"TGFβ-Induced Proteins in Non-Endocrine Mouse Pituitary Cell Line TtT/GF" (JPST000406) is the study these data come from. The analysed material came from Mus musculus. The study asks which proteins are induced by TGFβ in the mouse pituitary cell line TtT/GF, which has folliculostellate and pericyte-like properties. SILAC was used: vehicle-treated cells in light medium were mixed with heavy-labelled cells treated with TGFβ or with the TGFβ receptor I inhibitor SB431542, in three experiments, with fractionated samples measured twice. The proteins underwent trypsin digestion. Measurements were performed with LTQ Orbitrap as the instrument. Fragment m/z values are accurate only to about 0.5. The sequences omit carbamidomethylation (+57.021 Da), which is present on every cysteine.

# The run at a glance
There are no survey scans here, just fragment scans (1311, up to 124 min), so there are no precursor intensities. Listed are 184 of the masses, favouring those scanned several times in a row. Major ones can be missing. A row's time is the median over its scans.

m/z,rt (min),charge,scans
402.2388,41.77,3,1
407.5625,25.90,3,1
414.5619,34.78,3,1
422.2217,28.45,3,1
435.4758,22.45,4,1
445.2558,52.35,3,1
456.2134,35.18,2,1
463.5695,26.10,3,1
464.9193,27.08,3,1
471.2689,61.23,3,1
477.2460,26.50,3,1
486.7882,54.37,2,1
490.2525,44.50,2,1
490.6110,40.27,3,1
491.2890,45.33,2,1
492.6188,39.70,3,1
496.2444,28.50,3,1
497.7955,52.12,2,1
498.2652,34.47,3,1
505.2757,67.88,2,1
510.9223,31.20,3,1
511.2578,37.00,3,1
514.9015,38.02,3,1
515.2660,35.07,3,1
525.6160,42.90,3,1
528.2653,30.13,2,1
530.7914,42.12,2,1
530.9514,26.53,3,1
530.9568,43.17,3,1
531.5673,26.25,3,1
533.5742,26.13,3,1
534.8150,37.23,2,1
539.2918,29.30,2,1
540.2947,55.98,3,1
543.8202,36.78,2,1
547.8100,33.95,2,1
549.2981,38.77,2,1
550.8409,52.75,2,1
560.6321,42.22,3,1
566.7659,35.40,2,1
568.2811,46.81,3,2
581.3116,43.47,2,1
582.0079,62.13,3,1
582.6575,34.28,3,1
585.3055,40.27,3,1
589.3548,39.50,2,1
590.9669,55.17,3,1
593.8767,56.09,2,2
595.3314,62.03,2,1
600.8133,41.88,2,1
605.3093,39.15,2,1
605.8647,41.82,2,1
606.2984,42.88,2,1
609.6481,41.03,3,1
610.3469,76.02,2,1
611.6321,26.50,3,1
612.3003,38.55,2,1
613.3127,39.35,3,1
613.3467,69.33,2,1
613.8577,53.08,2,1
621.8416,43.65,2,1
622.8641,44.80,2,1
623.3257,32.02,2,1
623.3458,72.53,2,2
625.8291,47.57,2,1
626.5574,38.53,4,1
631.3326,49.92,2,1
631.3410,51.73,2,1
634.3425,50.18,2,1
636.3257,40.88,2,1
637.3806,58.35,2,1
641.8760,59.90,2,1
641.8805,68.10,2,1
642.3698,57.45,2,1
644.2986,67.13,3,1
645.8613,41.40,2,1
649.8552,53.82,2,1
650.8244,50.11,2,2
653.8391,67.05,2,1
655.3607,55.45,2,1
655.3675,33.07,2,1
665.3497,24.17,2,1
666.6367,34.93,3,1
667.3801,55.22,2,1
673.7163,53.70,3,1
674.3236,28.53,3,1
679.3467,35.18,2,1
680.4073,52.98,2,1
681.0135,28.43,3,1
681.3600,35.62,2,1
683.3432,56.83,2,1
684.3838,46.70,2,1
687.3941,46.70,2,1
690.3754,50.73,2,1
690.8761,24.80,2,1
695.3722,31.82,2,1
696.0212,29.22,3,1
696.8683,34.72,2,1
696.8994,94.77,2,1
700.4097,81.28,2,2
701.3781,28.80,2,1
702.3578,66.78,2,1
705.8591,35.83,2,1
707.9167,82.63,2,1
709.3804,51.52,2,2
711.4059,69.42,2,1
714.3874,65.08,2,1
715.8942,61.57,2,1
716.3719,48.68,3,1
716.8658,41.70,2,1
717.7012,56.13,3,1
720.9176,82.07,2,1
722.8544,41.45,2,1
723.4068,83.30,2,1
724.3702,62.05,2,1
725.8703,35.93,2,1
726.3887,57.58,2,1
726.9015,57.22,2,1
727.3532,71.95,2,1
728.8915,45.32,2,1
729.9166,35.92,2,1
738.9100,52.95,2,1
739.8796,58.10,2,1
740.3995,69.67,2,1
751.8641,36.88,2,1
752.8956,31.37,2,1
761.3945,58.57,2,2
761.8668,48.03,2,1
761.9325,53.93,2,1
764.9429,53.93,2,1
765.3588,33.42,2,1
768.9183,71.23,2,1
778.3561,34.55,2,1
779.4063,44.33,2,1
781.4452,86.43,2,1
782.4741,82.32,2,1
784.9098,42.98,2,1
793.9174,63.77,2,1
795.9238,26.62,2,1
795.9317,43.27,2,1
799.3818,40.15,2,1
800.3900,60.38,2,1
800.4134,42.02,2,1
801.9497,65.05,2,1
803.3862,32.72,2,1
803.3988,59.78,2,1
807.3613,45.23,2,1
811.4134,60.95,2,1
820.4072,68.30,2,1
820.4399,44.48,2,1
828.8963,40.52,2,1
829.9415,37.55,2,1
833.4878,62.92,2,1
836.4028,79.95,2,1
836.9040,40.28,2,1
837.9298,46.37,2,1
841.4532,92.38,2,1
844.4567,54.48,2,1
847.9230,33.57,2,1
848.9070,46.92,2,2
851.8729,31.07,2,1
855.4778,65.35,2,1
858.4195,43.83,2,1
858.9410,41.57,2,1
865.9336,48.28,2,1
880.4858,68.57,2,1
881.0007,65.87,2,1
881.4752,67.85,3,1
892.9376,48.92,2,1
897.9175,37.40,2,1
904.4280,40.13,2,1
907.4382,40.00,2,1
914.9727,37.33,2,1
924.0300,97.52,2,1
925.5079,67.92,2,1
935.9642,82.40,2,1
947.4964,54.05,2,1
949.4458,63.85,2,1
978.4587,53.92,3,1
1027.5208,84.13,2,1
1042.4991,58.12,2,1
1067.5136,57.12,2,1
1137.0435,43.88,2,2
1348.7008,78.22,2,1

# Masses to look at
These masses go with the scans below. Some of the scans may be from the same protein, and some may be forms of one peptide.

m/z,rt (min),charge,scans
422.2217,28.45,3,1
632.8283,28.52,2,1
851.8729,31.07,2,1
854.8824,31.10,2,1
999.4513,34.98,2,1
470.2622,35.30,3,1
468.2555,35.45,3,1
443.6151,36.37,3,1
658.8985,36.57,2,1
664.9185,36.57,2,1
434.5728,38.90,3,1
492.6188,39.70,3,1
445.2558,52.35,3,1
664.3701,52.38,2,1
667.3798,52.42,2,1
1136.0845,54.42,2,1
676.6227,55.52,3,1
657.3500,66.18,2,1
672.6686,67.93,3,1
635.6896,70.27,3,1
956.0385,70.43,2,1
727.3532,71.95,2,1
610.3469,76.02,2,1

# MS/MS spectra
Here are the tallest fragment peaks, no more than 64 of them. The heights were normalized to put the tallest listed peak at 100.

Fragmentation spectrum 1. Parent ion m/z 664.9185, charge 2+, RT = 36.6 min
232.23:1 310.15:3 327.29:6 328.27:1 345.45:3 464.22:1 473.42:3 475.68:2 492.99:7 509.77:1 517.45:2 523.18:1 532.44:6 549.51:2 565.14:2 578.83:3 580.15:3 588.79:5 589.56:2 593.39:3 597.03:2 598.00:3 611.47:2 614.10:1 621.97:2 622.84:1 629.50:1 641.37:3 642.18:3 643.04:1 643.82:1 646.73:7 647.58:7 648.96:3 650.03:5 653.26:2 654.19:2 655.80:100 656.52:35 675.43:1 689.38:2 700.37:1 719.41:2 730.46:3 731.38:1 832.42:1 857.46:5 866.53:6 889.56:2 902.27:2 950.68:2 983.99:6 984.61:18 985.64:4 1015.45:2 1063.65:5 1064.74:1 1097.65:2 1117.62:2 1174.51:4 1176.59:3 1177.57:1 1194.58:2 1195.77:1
Best candidate: K[+6.0201]PIPEEHLILK[+6.0201]
Reliability: 99%
Alternatives: none
Fragment assignments: 655.80 is p-H2O++; 984.61 is y8; 492.99 is y8++; 327.29 is b3-H2O; 1063.65 is b9; 985.64 is y8 isotope; 598.00 is y10++; 345.45 is b3; 1097.65 is y9; 1064.74 is b9 isotope

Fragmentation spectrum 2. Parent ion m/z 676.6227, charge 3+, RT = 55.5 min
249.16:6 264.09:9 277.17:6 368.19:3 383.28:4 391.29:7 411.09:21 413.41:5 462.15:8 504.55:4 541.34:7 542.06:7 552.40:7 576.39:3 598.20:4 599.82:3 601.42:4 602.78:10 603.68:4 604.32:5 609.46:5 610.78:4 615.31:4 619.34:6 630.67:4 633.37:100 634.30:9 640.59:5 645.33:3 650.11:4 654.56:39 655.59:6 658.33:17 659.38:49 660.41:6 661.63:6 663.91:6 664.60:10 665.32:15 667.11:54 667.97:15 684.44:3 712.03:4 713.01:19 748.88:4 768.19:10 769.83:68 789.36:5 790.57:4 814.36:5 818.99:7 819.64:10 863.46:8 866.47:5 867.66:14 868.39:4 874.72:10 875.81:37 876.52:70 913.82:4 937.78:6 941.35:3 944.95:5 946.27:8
Best candidate: FENVNGYTNCCFGFHR[+6.0201]
Reliability: 99%
Alternatives: none
Fragment assignments: 876.52 is y14++; 769.83 is y12++; 713.01 is y11++; 867.66 is y14-H2O++; 602.78 is y9++; 819.64 is y13++; 391.29 is b3; 552.40 is y8++; 249.16 is a2; 277.17 is b2; 604.32 is b5; 684.44 is y10++

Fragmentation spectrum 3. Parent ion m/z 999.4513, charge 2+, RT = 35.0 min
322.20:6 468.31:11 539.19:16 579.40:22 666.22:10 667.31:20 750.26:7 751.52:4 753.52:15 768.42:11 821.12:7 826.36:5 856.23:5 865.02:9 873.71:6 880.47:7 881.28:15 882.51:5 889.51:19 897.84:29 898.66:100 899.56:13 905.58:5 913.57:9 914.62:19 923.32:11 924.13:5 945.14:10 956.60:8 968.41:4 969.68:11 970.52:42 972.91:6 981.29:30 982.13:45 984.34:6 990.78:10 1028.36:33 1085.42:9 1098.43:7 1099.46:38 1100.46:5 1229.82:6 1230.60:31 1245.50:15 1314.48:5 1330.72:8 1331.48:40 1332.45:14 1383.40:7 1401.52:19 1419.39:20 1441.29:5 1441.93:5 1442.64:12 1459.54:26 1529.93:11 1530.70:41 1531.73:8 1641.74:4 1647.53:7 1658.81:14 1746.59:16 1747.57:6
Best candidate: AMHQAQTMEGCSSPMVVK[+6.0201]
Reliability: 99%
Alternatives: none
Fragment assignments: 898.66 is y16++; 970.52 is y9; 1530.70 is y14; 1331.48 is y12; 1099.46 is y10; 1028.36 is b9; 1230.60 is y11; 1459.54 is y13; 579.40 is y5; 667.31 is b6; 1419.39 is b13; 889.51 is y16-H2O++; 1401.52 is b13-H2O; 1746.59 is b16; 539.19 is b5; 753.52 is y7; 881.28 is b8-H2O; 1245.50 is b11; 1658.81 is y15; 1442.64 is y13-NH3; 923.32 is b17++; 768.42 is b7; 468.31 is b4; 666.22 is y6 or y12++; 990.78 is p-H2O++; 913.57 is y8; 1085.42 is b10; 1531.73 is y14 isotope; 750.26 is b7-H2O; 821.12 is y15-H2O++; 1647.53 is b15; 1747.57 is b16 isotope; 322.20 is b3-H2O; 1100.46 is y10 isotope; 751.52 is b7-NH3; 1641.74 is y15-NH3

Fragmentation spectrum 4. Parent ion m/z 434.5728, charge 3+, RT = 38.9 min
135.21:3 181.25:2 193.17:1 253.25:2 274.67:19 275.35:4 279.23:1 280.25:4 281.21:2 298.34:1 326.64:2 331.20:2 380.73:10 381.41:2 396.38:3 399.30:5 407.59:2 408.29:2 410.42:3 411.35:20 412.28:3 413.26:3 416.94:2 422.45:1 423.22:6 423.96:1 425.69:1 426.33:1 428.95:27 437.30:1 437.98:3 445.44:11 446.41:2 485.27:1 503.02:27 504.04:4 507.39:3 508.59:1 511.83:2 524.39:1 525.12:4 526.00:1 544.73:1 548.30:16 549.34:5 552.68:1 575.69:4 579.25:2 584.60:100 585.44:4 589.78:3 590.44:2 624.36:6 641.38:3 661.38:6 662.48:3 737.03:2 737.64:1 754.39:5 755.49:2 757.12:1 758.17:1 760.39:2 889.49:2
Best candidate: K[+6.0201]YDEVLHMVR[+6.0201]
Reliability: 99%
Alternatives: none
Fragment assignments: 584.60 is y9++; 428.95 is p-H2O+++; 503.02 is y8++ or b8-H2O++; 411.35 is y3; 274.67 is y4++; 548.30 is y4; 445.44 is y7++; 380.73 is y6++; 661.38 is y5; 549.34 is y4 isotope; 754.39 is b6; 280.25 is y2; 641.38 is b5; 412.28 is y3 isotope; 331.20 is y5++; 181.25 is y1; 755.49 is b6 isotope

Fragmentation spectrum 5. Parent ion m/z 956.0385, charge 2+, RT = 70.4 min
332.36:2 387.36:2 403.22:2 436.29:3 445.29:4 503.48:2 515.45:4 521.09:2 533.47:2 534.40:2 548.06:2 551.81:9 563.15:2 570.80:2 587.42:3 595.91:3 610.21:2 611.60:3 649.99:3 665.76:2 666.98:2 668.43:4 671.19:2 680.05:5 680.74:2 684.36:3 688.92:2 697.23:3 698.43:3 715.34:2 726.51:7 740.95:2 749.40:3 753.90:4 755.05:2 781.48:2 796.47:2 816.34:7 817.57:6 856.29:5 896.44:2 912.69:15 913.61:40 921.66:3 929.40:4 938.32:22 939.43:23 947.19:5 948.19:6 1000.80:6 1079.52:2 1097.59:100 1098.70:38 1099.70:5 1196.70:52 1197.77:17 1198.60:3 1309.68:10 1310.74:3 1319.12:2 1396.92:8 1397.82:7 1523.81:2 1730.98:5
Best candidate: ISSVQSIVPALEIANAHR[+6.0201]
Reliability: 99%
Alternatives: none
Fragment assignments: 1097.59 is y10; 1196.70 is y11; 1098.70 is y10 isotope; 1197.77 is y11 isotope; 912.69 is y8-NH3; 1309.68 is y12; 1396.92 is y13; 816.34 is y7; 1397.82 is y13 isotope; 1730.98 is b17; 947.19 is p-H2O++; 515.45 is b5; 929.40 is y8; 1310.74 is y12 isotope; 698.43 is b7-NH3; 796.47 is b8-H2O; 715.34 is b7; 387.36 is b4; 1079.52 is y10-H2O; 503.48 is y4

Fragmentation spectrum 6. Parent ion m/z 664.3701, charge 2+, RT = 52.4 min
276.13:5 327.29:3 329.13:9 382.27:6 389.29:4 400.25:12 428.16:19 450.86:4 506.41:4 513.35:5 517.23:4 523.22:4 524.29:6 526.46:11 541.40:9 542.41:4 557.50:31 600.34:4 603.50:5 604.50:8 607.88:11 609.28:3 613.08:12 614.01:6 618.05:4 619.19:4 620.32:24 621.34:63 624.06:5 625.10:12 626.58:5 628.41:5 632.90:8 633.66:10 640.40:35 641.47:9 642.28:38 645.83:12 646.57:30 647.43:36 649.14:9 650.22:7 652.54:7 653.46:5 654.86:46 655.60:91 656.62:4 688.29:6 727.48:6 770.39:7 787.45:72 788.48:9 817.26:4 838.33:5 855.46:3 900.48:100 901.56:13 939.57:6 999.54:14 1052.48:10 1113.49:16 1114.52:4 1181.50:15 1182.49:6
Best candidate: LTNVLFNHLEK
Reliability: 99%
Alternatives: none
Fragment assignments: 900.48 is y7; 655.60 is p-H2O++; 787.45 is y6; 640.40 is y5; 557.50 is y9++; 428.16 is b4; 1113.49 is y9; 1181.50 is b10; 999.54 is y8; 901.56 is y7 isotope; 400.25 is a4; 607.88 is y10++; 526.46 is y4; 1052.48 is b9; 641.47 is y5 isotope; 788.48 is y6 isotope; 329.13 is b3; 541.40 is b5; 770.39 is y6-NH3; 939.57 is b8; 1182.49 is b10 isotope; 524.29 is b5-NH3; 688.29 is b6; 276.13 is y2; 513.35 is a5; 1114.52 is y9 isotope; 450.86 is y7++; 542.41 is b5 isotope; 523.22 is b5-H2O; 389.29 is y3

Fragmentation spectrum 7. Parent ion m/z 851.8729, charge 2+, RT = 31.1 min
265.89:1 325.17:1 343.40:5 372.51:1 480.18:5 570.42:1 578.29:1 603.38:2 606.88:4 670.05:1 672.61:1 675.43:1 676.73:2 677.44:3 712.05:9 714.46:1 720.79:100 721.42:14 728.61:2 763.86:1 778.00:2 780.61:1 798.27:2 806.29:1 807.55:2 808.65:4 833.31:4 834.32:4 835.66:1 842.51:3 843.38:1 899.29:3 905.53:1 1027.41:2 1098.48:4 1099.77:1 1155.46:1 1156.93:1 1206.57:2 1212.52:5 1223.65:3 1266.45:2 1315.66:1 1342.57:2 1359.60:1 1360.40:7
Best candidate: FDPMGQQTCSAHPAR
Reliability: 99%
Alternatives: none
Fragment assignments: 720.79 is y13++; 712.05 is y13-H2O++; 1360.40 is b12; 1212.52 is y11; 343.40 is y3; 480.18 is y4; 606.88 is y11++; 1223.65 is b11; 899.29 is y8; 798.27 is y7

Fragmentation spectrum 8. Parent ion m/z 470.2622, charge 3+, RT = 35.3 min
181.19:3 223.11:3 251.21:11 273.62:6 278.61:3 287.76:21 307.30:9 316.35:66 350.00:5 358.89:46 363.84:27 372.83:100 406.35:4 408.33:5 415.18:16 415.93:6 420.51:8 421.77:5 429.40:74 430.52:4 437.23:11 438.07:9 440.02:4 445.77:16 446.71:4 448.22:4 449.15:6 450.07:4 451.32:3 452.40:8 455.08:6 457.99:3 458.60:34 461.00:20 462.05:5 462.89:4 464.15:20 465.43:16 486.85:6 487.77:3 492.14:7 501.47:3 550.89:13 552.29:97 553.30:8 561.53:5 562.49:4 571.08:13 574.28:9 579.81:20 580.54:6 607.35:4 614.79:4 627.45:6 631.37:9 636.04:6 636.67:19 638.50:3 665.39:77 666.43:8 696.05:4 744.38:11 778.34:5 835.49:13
Best candidate: HLADHGLLSGVQR[+6.0201]
Reliability: 99%
Alternatives: none
Fragment assignments: 372.83 is b7++; 552.29 is y5; 665.39 is y6; 429.40 is b8++; 316.35 is b6++; 363.84 is b7-H2O++; 287.76 is b5++; 579.81 is y11++; 636.67 is y12++; 465.43 is y4; 550.89 is b11++; 835.49 is y8; 437.23 is b4; 251.21 is b2; 744.38 is b7; 574.28 is b5; 307.30 is b6-H2O++; 631.37 is b6; 666.43 is y6 isotope; 553.30 is y5 isotope; 486.85 is y9++; 408.33 is y3; 448.22 is y4-NH3; 614.79 is b12++; 223.11 is a2; 181.19 is y1

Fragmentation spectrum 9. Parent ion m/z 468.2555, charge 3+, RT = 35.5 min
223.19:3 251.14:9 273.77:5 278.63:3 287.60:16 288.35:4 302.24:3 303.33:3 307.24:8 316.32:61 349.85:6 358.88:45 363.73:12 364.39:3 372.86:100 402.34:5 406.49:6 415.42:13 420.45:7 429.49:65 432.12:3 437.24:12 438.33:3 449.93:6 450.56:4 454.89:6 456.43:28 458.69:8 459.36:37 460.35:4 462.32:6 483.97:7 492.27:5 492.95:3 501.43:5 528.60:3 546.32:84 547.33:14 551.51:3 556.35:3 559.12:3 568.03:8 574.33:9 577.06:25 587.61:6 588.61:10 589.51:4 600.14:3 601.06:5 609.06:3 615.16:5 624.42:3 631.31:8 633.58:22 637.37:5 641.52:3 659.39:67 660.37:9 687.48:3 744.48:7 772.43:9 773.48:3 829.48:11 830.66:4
Against scan 8, the neutral mass is about 6.02 Da lighter. Recurring here: scan 8's b4, b5, b5++, b6, b6++, b7, b7++ and b8++. Moved by the same mass: scan 8's y3 to 402.34, y4 to 459.36, y5 to 546.32, y6 to 659.39, y8 to 829.48.
Best candidate: HLADHGLLSGVQR
Reliability: 99%
Alternatives: none
Fragment assignments: 372.86 is b7++; 546.32 is y5; 659.39 is y6; 429.49 is b8++; 316.32 is b6++; 459.36 is y4; 577.06 is y11++; 633.58 is y12++; 287.60 is b5++; 547.33 is y5 isotope; 415.42 is y8++; 363.73 is b7-H2O++; 437.24 is b4; 829.48 is y8; 660.37 is y6 isotope; 772.43 is y7; 251.14 is b2; 574.33 is b5; 631.31 is b6; 744.48 is b7; 402.34 is y3; 460.35 is y4 isotope; 830.66 is y8 isotope; 438.33 is b4 isotope; 773.48 is y7 isotope; 223.19 is a2

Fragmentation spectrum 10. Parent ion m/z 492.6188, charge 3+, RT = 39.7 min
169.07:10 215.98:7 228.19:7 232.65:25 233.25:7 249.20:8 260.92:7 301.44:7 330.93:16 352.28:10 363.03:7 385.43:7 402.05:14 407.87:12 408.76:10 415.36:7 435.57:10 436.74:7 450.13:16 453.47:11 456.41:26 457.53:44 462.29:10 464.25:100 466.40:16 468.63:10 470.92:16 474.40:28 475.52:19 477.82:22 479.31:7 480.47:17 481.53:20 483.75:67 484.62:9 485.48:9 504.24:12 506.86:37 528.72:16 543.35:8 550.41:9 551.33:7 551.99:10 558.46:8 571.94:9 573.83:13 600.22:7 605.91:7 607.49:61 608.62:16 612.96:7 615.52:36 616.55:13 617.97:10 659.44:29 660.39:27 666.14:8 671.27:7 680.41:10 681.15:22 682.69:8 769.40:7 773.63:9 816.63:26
Best candidate: LQQHPVLPVPGER[+6.0201]
Reliability: 98%
Alternatives: none
Fragment assignments: 464.25 is y4; 457.53 is b8++; 506.86 is b9++; 816.63 is b7; 232.65 is y4++; 330.93 is y6++; 352.28 is b6++ or b3-H2O; 617.97 is y11++; 485.48 is y9++; 773.63 is y7; 479.31 is a4

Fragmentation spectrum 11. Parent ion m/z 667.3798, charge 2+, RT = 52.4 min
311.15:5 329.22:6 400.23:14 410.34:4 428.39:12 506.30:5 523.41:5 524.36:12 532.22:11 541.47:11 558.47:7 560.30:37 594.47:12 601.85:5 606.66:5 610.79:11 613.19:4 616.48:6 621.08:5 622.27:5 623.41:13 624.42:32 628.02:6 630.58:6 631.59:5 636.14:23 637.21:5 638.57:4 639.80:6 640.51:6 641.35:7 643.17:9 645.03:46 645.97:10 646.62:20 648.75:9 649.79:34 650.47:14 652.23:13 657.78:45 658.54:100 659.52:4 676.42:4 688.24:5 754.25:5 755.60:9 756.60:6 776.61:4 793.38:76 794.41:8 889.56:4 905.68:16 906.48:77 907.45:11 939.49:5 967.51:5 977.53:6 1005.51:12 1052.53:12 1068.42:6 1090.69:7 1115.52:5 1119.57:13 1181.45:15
Compared with scan 6, this peptide measures about 6.02 Da heavier. Recurring here: that scan's b3, b4, b6, b8, b9 and b10. Moved by the same mass: scan 6's y4 to 532.22, y6 to 793.38, y7 to 906.48, y8 to 1005.51, y9 to 1119.57.
Best candidate: LTNVLFNHLEK[+6.0201]
Reliability: 99%
Alternatives: none
Fragment assignments: 658.54 is p-H2O++; 906.48 is y7; 793.38 is y6; 560.30 is y9++; 1181.45 is b10; 400.23 is a4; 1119.57 is y9; 428.39 is b4; 1005.51 is y8; 1052.53 is b9; 524.36 is b5-NH3; 610.79 is y10++; 532.22 is y4; 907.45 is y7 isotope; 794.41 is y6 isotope; 329.22 is b3; 939.49 is b8; 523.41 is b5-H2O; 688.24 is b6; 311.15 is b3-H2O; 410.34 is b4-H2O

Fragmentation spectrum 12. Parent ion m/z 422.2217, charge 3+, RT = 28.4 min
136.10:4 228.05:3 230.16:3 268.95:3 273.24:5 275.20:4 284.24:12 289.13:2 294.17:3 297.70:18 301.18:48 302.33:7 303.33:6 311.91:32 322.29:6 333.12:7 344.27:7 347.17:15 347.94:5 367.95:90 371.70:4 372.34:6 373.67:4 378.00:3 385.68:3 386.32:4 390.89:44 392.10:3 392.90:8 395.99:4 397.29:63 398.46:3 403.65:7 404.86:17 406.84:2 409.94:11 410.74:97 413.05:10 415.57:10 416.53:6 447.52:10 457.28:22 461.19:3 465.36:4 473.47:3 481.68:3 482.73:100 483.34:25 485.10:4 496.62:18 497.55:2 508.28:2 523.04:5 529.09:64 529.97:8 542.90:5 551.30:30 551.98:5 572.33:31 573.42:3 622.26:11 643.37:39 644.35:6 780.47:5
Best candidate: YHAIHADIYR[+6.0201]
Reliability: 99%
Alternatives: none
Fragment assignments: 482.73 is y8++; 367.95 is y9+++; 301.18 is b2; 390.89 is y6++; 643.37 is y5; 311.91 is b5++; 572.33 is y4; 551.30 is y9++; 457.28 is y3; 404.86 is b7++; 347.17 is b6++; 622.26 is b5; 447.52 is y7++; 644.35 is y5 isotope; 780.47 is y6; 273.24 is a2; 573.42 is y4 isotope

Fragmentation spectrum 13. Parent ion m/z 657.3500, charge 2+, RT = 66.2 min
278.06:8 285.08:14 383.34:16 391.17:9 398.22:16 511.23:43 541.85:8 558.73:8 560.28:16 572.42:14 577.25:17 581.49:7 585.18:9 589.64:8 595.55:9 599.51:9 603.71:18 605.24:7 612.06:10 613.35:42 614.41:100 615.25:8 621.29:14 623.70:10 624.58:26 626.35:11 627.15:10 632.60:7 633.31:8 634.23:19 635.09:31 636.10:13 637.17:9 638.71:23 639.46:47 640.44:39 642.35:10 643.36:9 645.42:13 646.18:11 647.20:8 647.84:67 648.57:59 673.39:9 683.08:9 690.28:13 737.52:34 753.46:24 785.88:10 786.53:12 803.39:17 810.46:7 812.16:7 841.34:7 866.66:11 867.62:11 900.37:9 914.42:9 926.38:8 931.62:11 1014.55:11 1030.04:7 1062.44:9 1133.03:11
Best candidate: AVENYLIQMAR[+6.0201]
Reliability: 99%
Alternatives: none
Fragment assignments: 648.57 is p-H2O++; 511.23 is y4; 737.52 is y6; 803.39 is b7; 577.25 is b5; 560.28 is b5-NH3; 383.34 is y3; 572.42 is y9++; 690.28 is b6; 1014.55 is y8; 931.62 is b8; 673.39 is b6-NH3; 900.37 is y7; 1062.44 is b9; 914.42 is b8-NH3

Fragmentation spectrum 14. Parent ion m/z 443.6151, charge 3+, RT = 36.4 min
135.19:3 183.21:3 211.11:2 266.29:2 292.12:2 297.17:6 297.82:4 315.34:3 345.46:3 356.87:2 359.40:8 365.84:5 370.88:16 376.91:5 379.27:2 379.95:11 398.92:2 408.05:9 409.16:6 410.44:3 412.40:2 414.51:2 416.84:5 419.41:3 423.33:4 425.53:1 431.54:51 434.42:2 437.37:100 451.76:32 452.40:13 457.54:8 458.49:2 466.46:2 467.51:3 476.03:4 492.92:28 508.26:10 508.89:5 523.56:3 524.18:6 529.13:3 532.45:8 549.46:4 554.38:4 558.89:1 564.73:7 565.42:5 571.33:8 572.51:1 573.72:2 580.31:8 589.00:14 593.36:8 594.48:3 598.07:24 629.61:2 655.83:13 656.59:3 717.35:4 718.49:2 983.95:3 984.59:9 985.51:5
The same neutral mass as scan 1, in a different charge state and at about the same time. The peaks in common include scan 1's b3, y8, y8++ and y10++.
Best candidate: K[+6.0201]PIPEEHLILK[+6.0201]
Reliability: 99%
Alternatives: none
Fragment assignments: 437.37 is p-H2O+++; 492.92 is y8++; 598.07 is y10++; 370.88 is y6-H2O++; 589.00 is b10++ or y10-H2O++; 379.95 is y6++; 984.59 is y8; 571.33 is b5; 580.31 is b10-NH3++ or b10-H2O++; 532.45 is b9++; 985.51 is y8 isotope; 554.38 is b5-NH3; 549.46 is y9++; 476.03 is b8++; 419.41 is b7++; 315.34 is y5++; 345.46 is b3; 135.19 is y1-H2O; 379.27 is y3; 572.51 is b5 isotope

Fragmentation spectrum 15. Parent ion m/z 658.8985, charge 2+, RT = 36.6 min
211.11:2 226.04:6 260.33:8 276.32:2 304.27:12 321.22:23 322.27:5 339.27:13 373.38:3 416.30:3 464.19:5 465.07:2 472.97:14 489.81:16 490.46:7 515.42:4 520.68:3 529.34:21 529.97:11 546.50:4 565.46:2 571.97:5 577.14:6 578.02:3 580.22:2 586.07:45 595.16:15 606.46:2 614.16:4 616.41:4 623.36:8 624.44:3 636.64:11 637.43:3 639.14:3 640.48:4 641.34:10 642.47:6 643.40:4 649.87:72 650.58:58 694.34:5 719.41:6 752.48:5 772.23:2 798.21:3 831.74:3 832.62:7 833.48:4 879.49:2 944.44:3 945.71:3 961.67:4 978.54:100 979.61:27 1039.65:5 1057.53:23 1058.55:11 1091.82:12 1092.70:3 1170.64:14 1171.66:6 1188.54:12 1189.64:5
Best candidate: KPIPEEHLILK
Reliability: 99%
Alternatives: none
Fragment assignments: 978.54 is y8; 649.87 is p-H2O++; 586.07 is b10++ or y10-H2O++; 979.61 is y8 isotope; 1057.53 is b9; 321.22 is b3-H2O; 529.34 is b9++; 489.81 is y8++; 595.16 is y10++; 1170.64 is b10; 472.97 is b8++; 339.27 is b3; 1091.82 is y9; 1188.54 is y10; 1058.55 is b9 isotope; 623.36 is y5; 260.33 is y2; 226.04 is b2; 752.48 is y6; 1189.64 is y10 isotope; 1039.65 is b9-H2O; 694.34 is b6; 944.44 is b8; 373.38 is y3; 624.44 is y5 isotope; 1092.70 is y9 isotope; 606.46 is y5-NH3; 565.46 is b5

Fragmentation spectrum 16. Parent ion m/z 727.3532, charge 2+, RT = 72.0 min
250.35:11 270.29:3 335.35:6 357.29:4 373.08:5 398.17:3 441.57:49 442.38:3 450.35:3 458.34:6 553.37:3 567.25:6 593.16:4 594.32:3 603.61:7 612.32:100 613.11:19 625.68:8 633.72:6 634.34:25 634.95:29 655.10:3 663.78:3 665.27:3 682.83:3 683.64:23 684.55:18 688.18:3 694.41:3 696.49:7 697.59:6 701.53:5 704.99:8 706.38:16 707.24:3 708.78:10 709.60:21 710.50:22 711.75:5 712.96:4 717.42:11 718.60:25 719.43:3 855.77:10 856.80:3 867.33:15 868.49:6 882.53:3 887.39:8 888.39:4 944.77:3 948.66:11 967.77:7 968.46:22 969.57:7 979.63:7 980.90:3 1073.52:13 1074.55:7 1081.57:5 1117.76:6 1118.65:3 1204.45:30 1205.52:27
Best candidate: ADWLTHYWMPK[+6.0201]
Reliability: 99%
Alternatives: none
Fragment assignments: 1204.45 is b9; 1205.52 is b9 isotope; 718.60 is p-H2O++; 634.34 is y9++; 968.46 is y7; 706.38 is b6-H2O; 867.33 is y6; 1073.52 is b8; 250.35 is y2; 887.39 is b7; 1074.55 is b8 isotope; 969.57 is y7 isotope; 868.49 is y6 isotope; 458.34 is a4; 567.25 is y4; 1081.57 is y8; 373.08 is b3; 888.39 is b7 isotope; 707.24 is b6-H2O isotope

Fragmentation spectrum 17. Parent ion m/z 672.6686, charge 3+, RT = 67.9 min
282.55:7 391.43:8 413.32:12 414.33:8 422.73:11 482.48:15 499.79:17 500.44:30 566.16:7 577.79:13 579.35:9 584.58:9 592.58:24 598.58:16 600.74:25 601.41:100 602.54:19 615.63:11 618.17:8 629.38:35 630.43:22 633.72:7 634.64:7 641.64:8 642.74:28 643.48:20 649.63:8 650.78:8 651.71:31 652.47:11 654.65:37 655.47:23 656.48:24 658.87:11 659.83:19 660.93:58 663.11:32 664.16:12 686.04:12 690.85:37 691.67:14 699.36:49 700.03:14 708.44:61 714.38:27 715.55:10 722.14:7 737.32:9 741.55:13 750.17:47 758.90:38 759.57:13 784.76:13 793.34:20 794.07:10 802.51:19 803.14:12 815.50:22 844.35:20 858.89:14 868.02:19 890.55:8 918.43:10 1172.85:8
Best candidate: VHYENNSPFLTITSMTR[+6.0201]
Reliability: 99%
Alternatives: none
Fragment assignments: 601.41 is y5; 708.44 is b12++; 750.17 is b13-H2O++; 758.90 is b13++; 651.71 is b11++; 500.44 is y4; 714.38 is y6; 592.58 is b10-H2O++; 815.50 is y7; 844.35 is b7; 602.54 is y5 isotope; 802.51 is b14++; 868.02 is b15++; 413.32 is y3; 422.73 is b7++; 715.55 is y6 isotope; 918.43 is b16++; 890.55 is y15++; 1172.85 is y10

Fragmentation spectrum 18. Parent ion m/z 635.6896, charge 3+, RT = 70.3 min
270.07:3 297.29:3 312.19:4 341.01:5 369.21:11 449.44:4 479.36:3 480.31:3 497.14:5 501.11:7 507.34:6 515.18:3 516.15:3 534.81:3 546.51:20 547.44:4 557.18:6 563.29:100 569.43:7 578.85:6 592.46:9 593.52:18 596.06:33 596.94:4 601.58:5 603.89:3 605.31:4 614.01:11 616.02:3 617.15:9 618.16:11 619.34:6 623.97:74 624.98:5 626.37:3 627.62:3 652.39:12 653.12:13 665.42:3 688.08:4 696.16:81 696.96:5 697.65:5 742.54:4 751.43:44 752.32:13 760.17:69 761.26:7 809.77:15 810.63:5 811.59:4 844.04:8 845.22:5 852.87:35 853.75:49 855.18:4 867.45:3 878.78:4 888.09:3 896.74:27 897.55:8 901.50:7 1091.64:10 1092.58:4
Best candidate: ISSVQSIVPALEIANAHR
Reliability: 99%
Alternatives: none
Fragment assignments: 696.16 is y13++; 760.17 is y14++; 852.87 is y16++; 596.06 is y11++; 896.74 is y17++; 546.51 is y10++; 809.77 is y15++; 652.39 is y12++; 369.21 is b4-H2O; 1091.64 is y10; 312.19 is y2; 1092.58 is y10 isotope; 515.18 is b5

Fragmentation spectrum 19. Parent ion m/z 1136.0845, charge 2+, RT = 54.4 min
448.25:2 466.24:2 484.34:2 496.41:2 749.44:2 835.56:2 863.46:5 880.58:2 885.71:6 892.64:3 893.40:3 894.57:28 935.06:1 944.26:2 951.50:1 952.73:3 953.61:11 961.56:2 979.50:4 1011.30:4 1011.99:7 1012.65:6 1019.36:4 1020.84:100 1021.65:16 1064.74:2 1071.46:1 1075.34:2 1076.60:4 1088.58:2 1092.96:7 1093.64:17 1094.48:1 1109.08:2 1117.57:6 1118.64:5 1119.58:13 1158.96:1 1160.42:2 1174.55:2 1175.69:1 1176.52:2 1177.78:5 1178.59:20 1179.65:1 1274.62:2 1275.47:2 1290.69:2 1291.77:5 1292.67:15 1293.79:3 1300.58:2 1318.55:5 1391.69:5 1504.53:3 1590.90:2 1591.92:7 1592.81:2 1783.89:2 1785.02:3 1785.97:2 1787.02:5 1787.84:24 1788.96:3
Best candidate: TEPGVPVSLVNPQPSSGHFSTK[+6.0201]
Reliability: 90%
Alternatives: none
Fragment assignments: 1020.84 is y20++; 894.57 is y17++; 1787.84 is y17; 1178.59 is y11; 1093.64 is b11; 1292.67 is y12; 953.61 is y9; 1591.92 is y15; 863.46 is b9-NH3; 1318.55 is b13; 1391.69 is y13; 979.50 is b10; 1788.96 is y17 isotope; 1293.79 is y12 isotope; 484.34 is b5; 1274.62 is y12-H2O; 880.58 is b9; 466.24 is b5-H2O; 944.26 is y18++; 1592.81 is y15 isotope; 1783.89 is b18; 1094.48 is b11 isotope; 1179.65 is y11 isotope

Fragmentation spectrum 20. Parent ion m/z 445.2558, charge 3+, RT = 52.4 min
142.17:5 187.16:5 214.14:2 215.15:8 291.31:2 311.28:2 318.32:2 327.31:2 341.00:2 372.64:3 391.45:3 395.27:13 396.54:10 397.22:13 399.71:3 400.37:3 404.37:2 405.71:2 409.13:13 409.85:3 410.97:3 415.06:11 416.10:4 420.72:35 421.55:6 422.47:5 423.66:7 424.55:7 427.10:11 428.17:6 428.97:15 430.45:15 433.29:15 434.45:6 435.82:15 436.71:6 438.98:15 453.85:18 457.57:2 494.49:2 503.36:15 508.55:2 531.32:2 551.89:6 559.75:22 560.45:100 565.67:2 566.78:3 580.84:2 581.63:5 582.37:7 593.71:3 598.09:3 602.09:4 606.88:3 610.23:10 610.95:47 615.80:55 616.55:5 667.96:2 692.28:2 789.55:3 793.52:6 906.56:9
Same neutral mass as scan 11, at another charge and at about the same time. The peaks in common include scan 11's y6, y7, y9++ and y10++.
Best candidate: LTNVLFNHLEK[+6.0201]
Reliability: 99%
Alternatives: none
Fragment assignments: 560.45 is y9++; 610.95 is y10++; 453.85 is y7++; 503.36 is y8++; 397.22 is y6++; 395.27 is y3; 906.56 is y7; 215.15 is b2; 793.52 is y6; 187.16 is a2

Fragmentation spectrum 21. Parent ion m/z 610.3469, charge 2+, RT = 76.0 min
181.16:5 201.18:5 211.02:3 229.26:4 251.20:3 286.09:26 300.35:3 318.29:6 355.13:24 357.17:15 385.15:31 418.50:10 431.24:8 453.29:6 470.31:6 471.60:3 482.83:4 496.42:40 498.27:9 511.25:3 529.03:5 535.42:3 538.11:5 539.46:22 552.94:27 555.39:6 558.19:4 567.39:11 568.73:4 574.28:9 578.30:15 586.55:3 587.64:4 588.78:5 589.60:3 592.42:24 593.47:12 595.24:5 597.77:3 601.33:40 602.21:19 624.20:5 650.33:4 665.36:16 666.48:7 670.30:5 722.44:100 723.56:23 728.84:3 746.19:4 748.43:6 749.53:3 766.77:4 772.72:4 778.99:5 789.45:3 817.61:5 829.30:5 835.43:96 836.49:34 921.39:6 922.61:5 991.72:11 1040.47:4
Best candidate: DLGVLGSFIHR[+6.0201]
Reliability: 99%
Alternatives: none
Fragment assignments: 722.44 is y6; 835.43 is y7; 601.33 is p-H2O++; 496.42 is y9++; 836.49 is y7 isotope; 385.15 is b4; 552.94 is y10++; 286.09 is b3; 723.56 is y6 isotope; 665.36 is y5; 357.17 is a4; 578.30 is y4; 991.72 is y9; 418.50 is y7++; 498.27 is b5; 431.24 is y3; 666.48 is y5 isotope; 470.31 is a5; 555.39 is b6; 318.29 is y2; 181.16 is y1; 201.18 is a2; 211.02 is b2-H2O; 789.45 is b8

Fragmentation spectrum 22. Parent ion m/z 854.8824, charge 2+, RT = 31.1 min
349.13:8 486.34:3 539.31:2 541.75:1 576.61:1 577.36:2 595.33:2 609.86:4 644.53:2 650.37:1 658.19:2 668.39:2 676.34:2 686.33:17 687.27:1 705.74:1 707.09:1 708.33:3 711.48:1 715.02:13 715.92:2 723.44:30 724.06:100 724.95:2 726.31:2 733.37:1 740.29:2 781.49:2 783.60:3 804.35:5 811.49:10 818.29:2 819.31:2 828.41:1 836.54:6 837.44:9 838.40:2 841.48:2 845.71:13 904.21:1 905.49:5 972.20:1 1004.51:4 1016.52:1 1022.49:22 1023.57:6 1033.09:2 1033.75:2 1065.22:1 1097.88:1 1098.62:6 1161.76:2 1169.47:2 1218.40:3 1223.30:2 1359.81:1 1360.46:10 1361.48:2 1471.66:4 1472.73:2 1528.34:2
Relative to scan 7, this peptide measures about 6.02 Da heavier. The peaks in common include that scan's b12. Moved by the same mass, divided by the ion's charge: scan 7's y3 to 349.13, y4 to 486.34, y11 to 1218.40, y11++ to 609.86, y13++ to 724.06.
Best candidate: FDPMGQQTCSAHPAR[+6.0201]
Reliability: 99%
Alternatives: none
Fragment assignments: 724.06 is y13++; 845.71 is p-H2O++; 715.02 is y13-H2O++; 1360.46 is b12; 349.13 is y3; 609.86 is y11++; 486.34 is y4; 1218.40 is y11; 1033.75 is y9; 644.53 is y6; 1361.48 is b12 isotope

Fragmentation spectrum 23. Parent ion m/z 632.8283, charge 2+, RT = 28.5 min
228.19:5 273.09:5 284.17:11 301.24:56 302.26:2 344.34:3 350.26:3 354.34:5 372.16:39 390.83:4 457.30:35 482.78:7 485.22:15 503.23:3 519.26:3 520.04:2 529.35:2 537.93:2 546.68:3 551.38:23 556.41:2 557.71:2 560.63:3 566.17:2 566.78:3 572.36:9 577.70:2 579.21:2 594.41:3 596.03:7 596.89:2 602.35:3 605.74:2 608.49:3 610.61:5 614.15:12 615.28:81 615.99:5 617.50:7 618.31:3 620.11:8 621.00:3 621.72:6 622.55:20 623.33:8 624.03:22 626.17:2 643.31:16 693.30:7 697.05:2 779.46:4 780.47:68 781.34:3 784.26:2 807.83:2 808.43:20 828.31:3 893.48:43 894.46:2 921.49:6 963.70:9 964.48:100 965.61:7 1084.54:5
The same neutral mass as scan 12, at another charge and at about the same time. The peaks in common include that scan's b2, y3, y4, y5, y6, y6++, y8++ and y9++.
Best candidate: YHAIHADIYR[+6.0201]
Reliability: 99%
Alternatives: none
Fragment assignments: 964.48 is y8; 780.47 is y6; 301.24 is b2; 893.48 is y7; 372.16 is b3; 457.30 is y3; 551.38 is y9++; 624.03 is p-H2O++; 808.43 is b7; 643.31 is y5; 485.22 is b4; 572.36 is y4; 482.78 is y8++; 693.30 is b6; 965.61 is y8 isotope; 921.49 is b8; 273.09 is a2; 390.83 is y6++; 781.34 is y6 isotope; 894.46 is y7 isotope

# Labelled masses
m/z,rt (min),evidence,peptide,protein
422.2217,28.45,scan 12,YHAIHADIYR[+6.0201],Mars1
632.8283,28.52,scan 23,YHAIHADIYR[+6.0201],Mars1
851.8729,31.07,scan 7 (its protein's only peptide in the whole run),FDPMGQQTCSAHPAR,Nop10 (rests on one peptide)
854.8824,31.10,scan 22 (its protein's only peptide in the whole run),FDPMGQQTCSAHPAR[+6.0201],Nop10 (rests on one peptide)
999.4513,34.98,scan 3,AMHQAQTMEGCSSPMVVK[+6.0201],Celf1
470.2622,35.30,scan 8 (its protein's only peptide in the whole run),HLADHGLLSGVQR[+6.0201],Mrps14 (rests on one peptide)
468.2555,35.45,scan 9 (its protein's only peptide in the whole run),HLADHGLLSGVQR,Mrps14 (rests on one peptide)
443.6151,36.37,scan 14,K[+6.0201]PIPEEHLILK[+6.0201],Sec31a
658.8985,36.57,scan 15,KPIPEEHLILK,Sec31a
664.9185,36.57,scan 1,K[+6.0201]PIPEEHLILK[+6.0201],Sec31a
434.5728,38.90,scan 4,K[+6.0201]YDEVLHMVR[+6.0201],Copa
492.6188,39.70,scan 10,LQQHPVLPVPGER[+6.0201],Mars1
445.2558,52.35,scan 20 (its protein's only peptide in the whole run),LTNVLFNHLEK[+6.0201],Rpap3 (rests on one peptide)
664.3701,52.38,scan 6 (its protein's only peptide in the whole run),LTNVLFNHLEK,Rpap3 (rests on one peptide)
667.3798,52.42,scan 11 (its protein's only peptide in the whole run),LTNVLFNHLEK[+6.0201],Rpap3 (rests on one peptide)
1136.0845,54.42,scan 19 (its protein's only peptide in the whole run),TEPGVPVSLVNPQPSSGHFSTK[+6.0201],Lars1 (rests on one peptide)
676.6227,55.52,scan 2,FENVNGYTNCCFGFHR[+6.0201],Asns
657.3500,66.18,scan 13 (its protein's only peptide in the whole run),AVENYLIQMAR[+6.0201],Pdcd5 (rests on one peptide)
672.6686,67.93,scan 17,VHYENNSPFLTITSMTR[+6.0201],Rpn1
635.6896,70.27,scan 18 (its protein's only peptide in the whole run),ISSVQSIVPALEIANAHR,Hspd1 (rests on one peptide)
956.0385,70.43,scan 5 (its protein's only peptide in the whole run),ISSVQSIVPALEIANAHR[+6.0201],Hspd1 (rests on one peptide)
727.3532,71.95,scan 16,ADWLTHYWMPK[+6.0201],Asns
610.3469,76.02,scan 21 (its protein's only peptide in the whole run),DLGVLGSFIHR[+6.0201],Vps33a (rests on one peptide)

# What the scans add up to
- Scans 2 and 16: 2 peptides of Asparagine synthetase [glutamine-hydrolyzing] (Asns, Q61024). These scans cover residues 34-49 and 530-540 of its 561 residues.
- Scans 10, 12 and 23: 2 peptides of Methionine--tRNA ligase, cytoplasmic (Mars1, Q68FL6). These scans cover residues 254-266 and 338-347 of its 902 residues.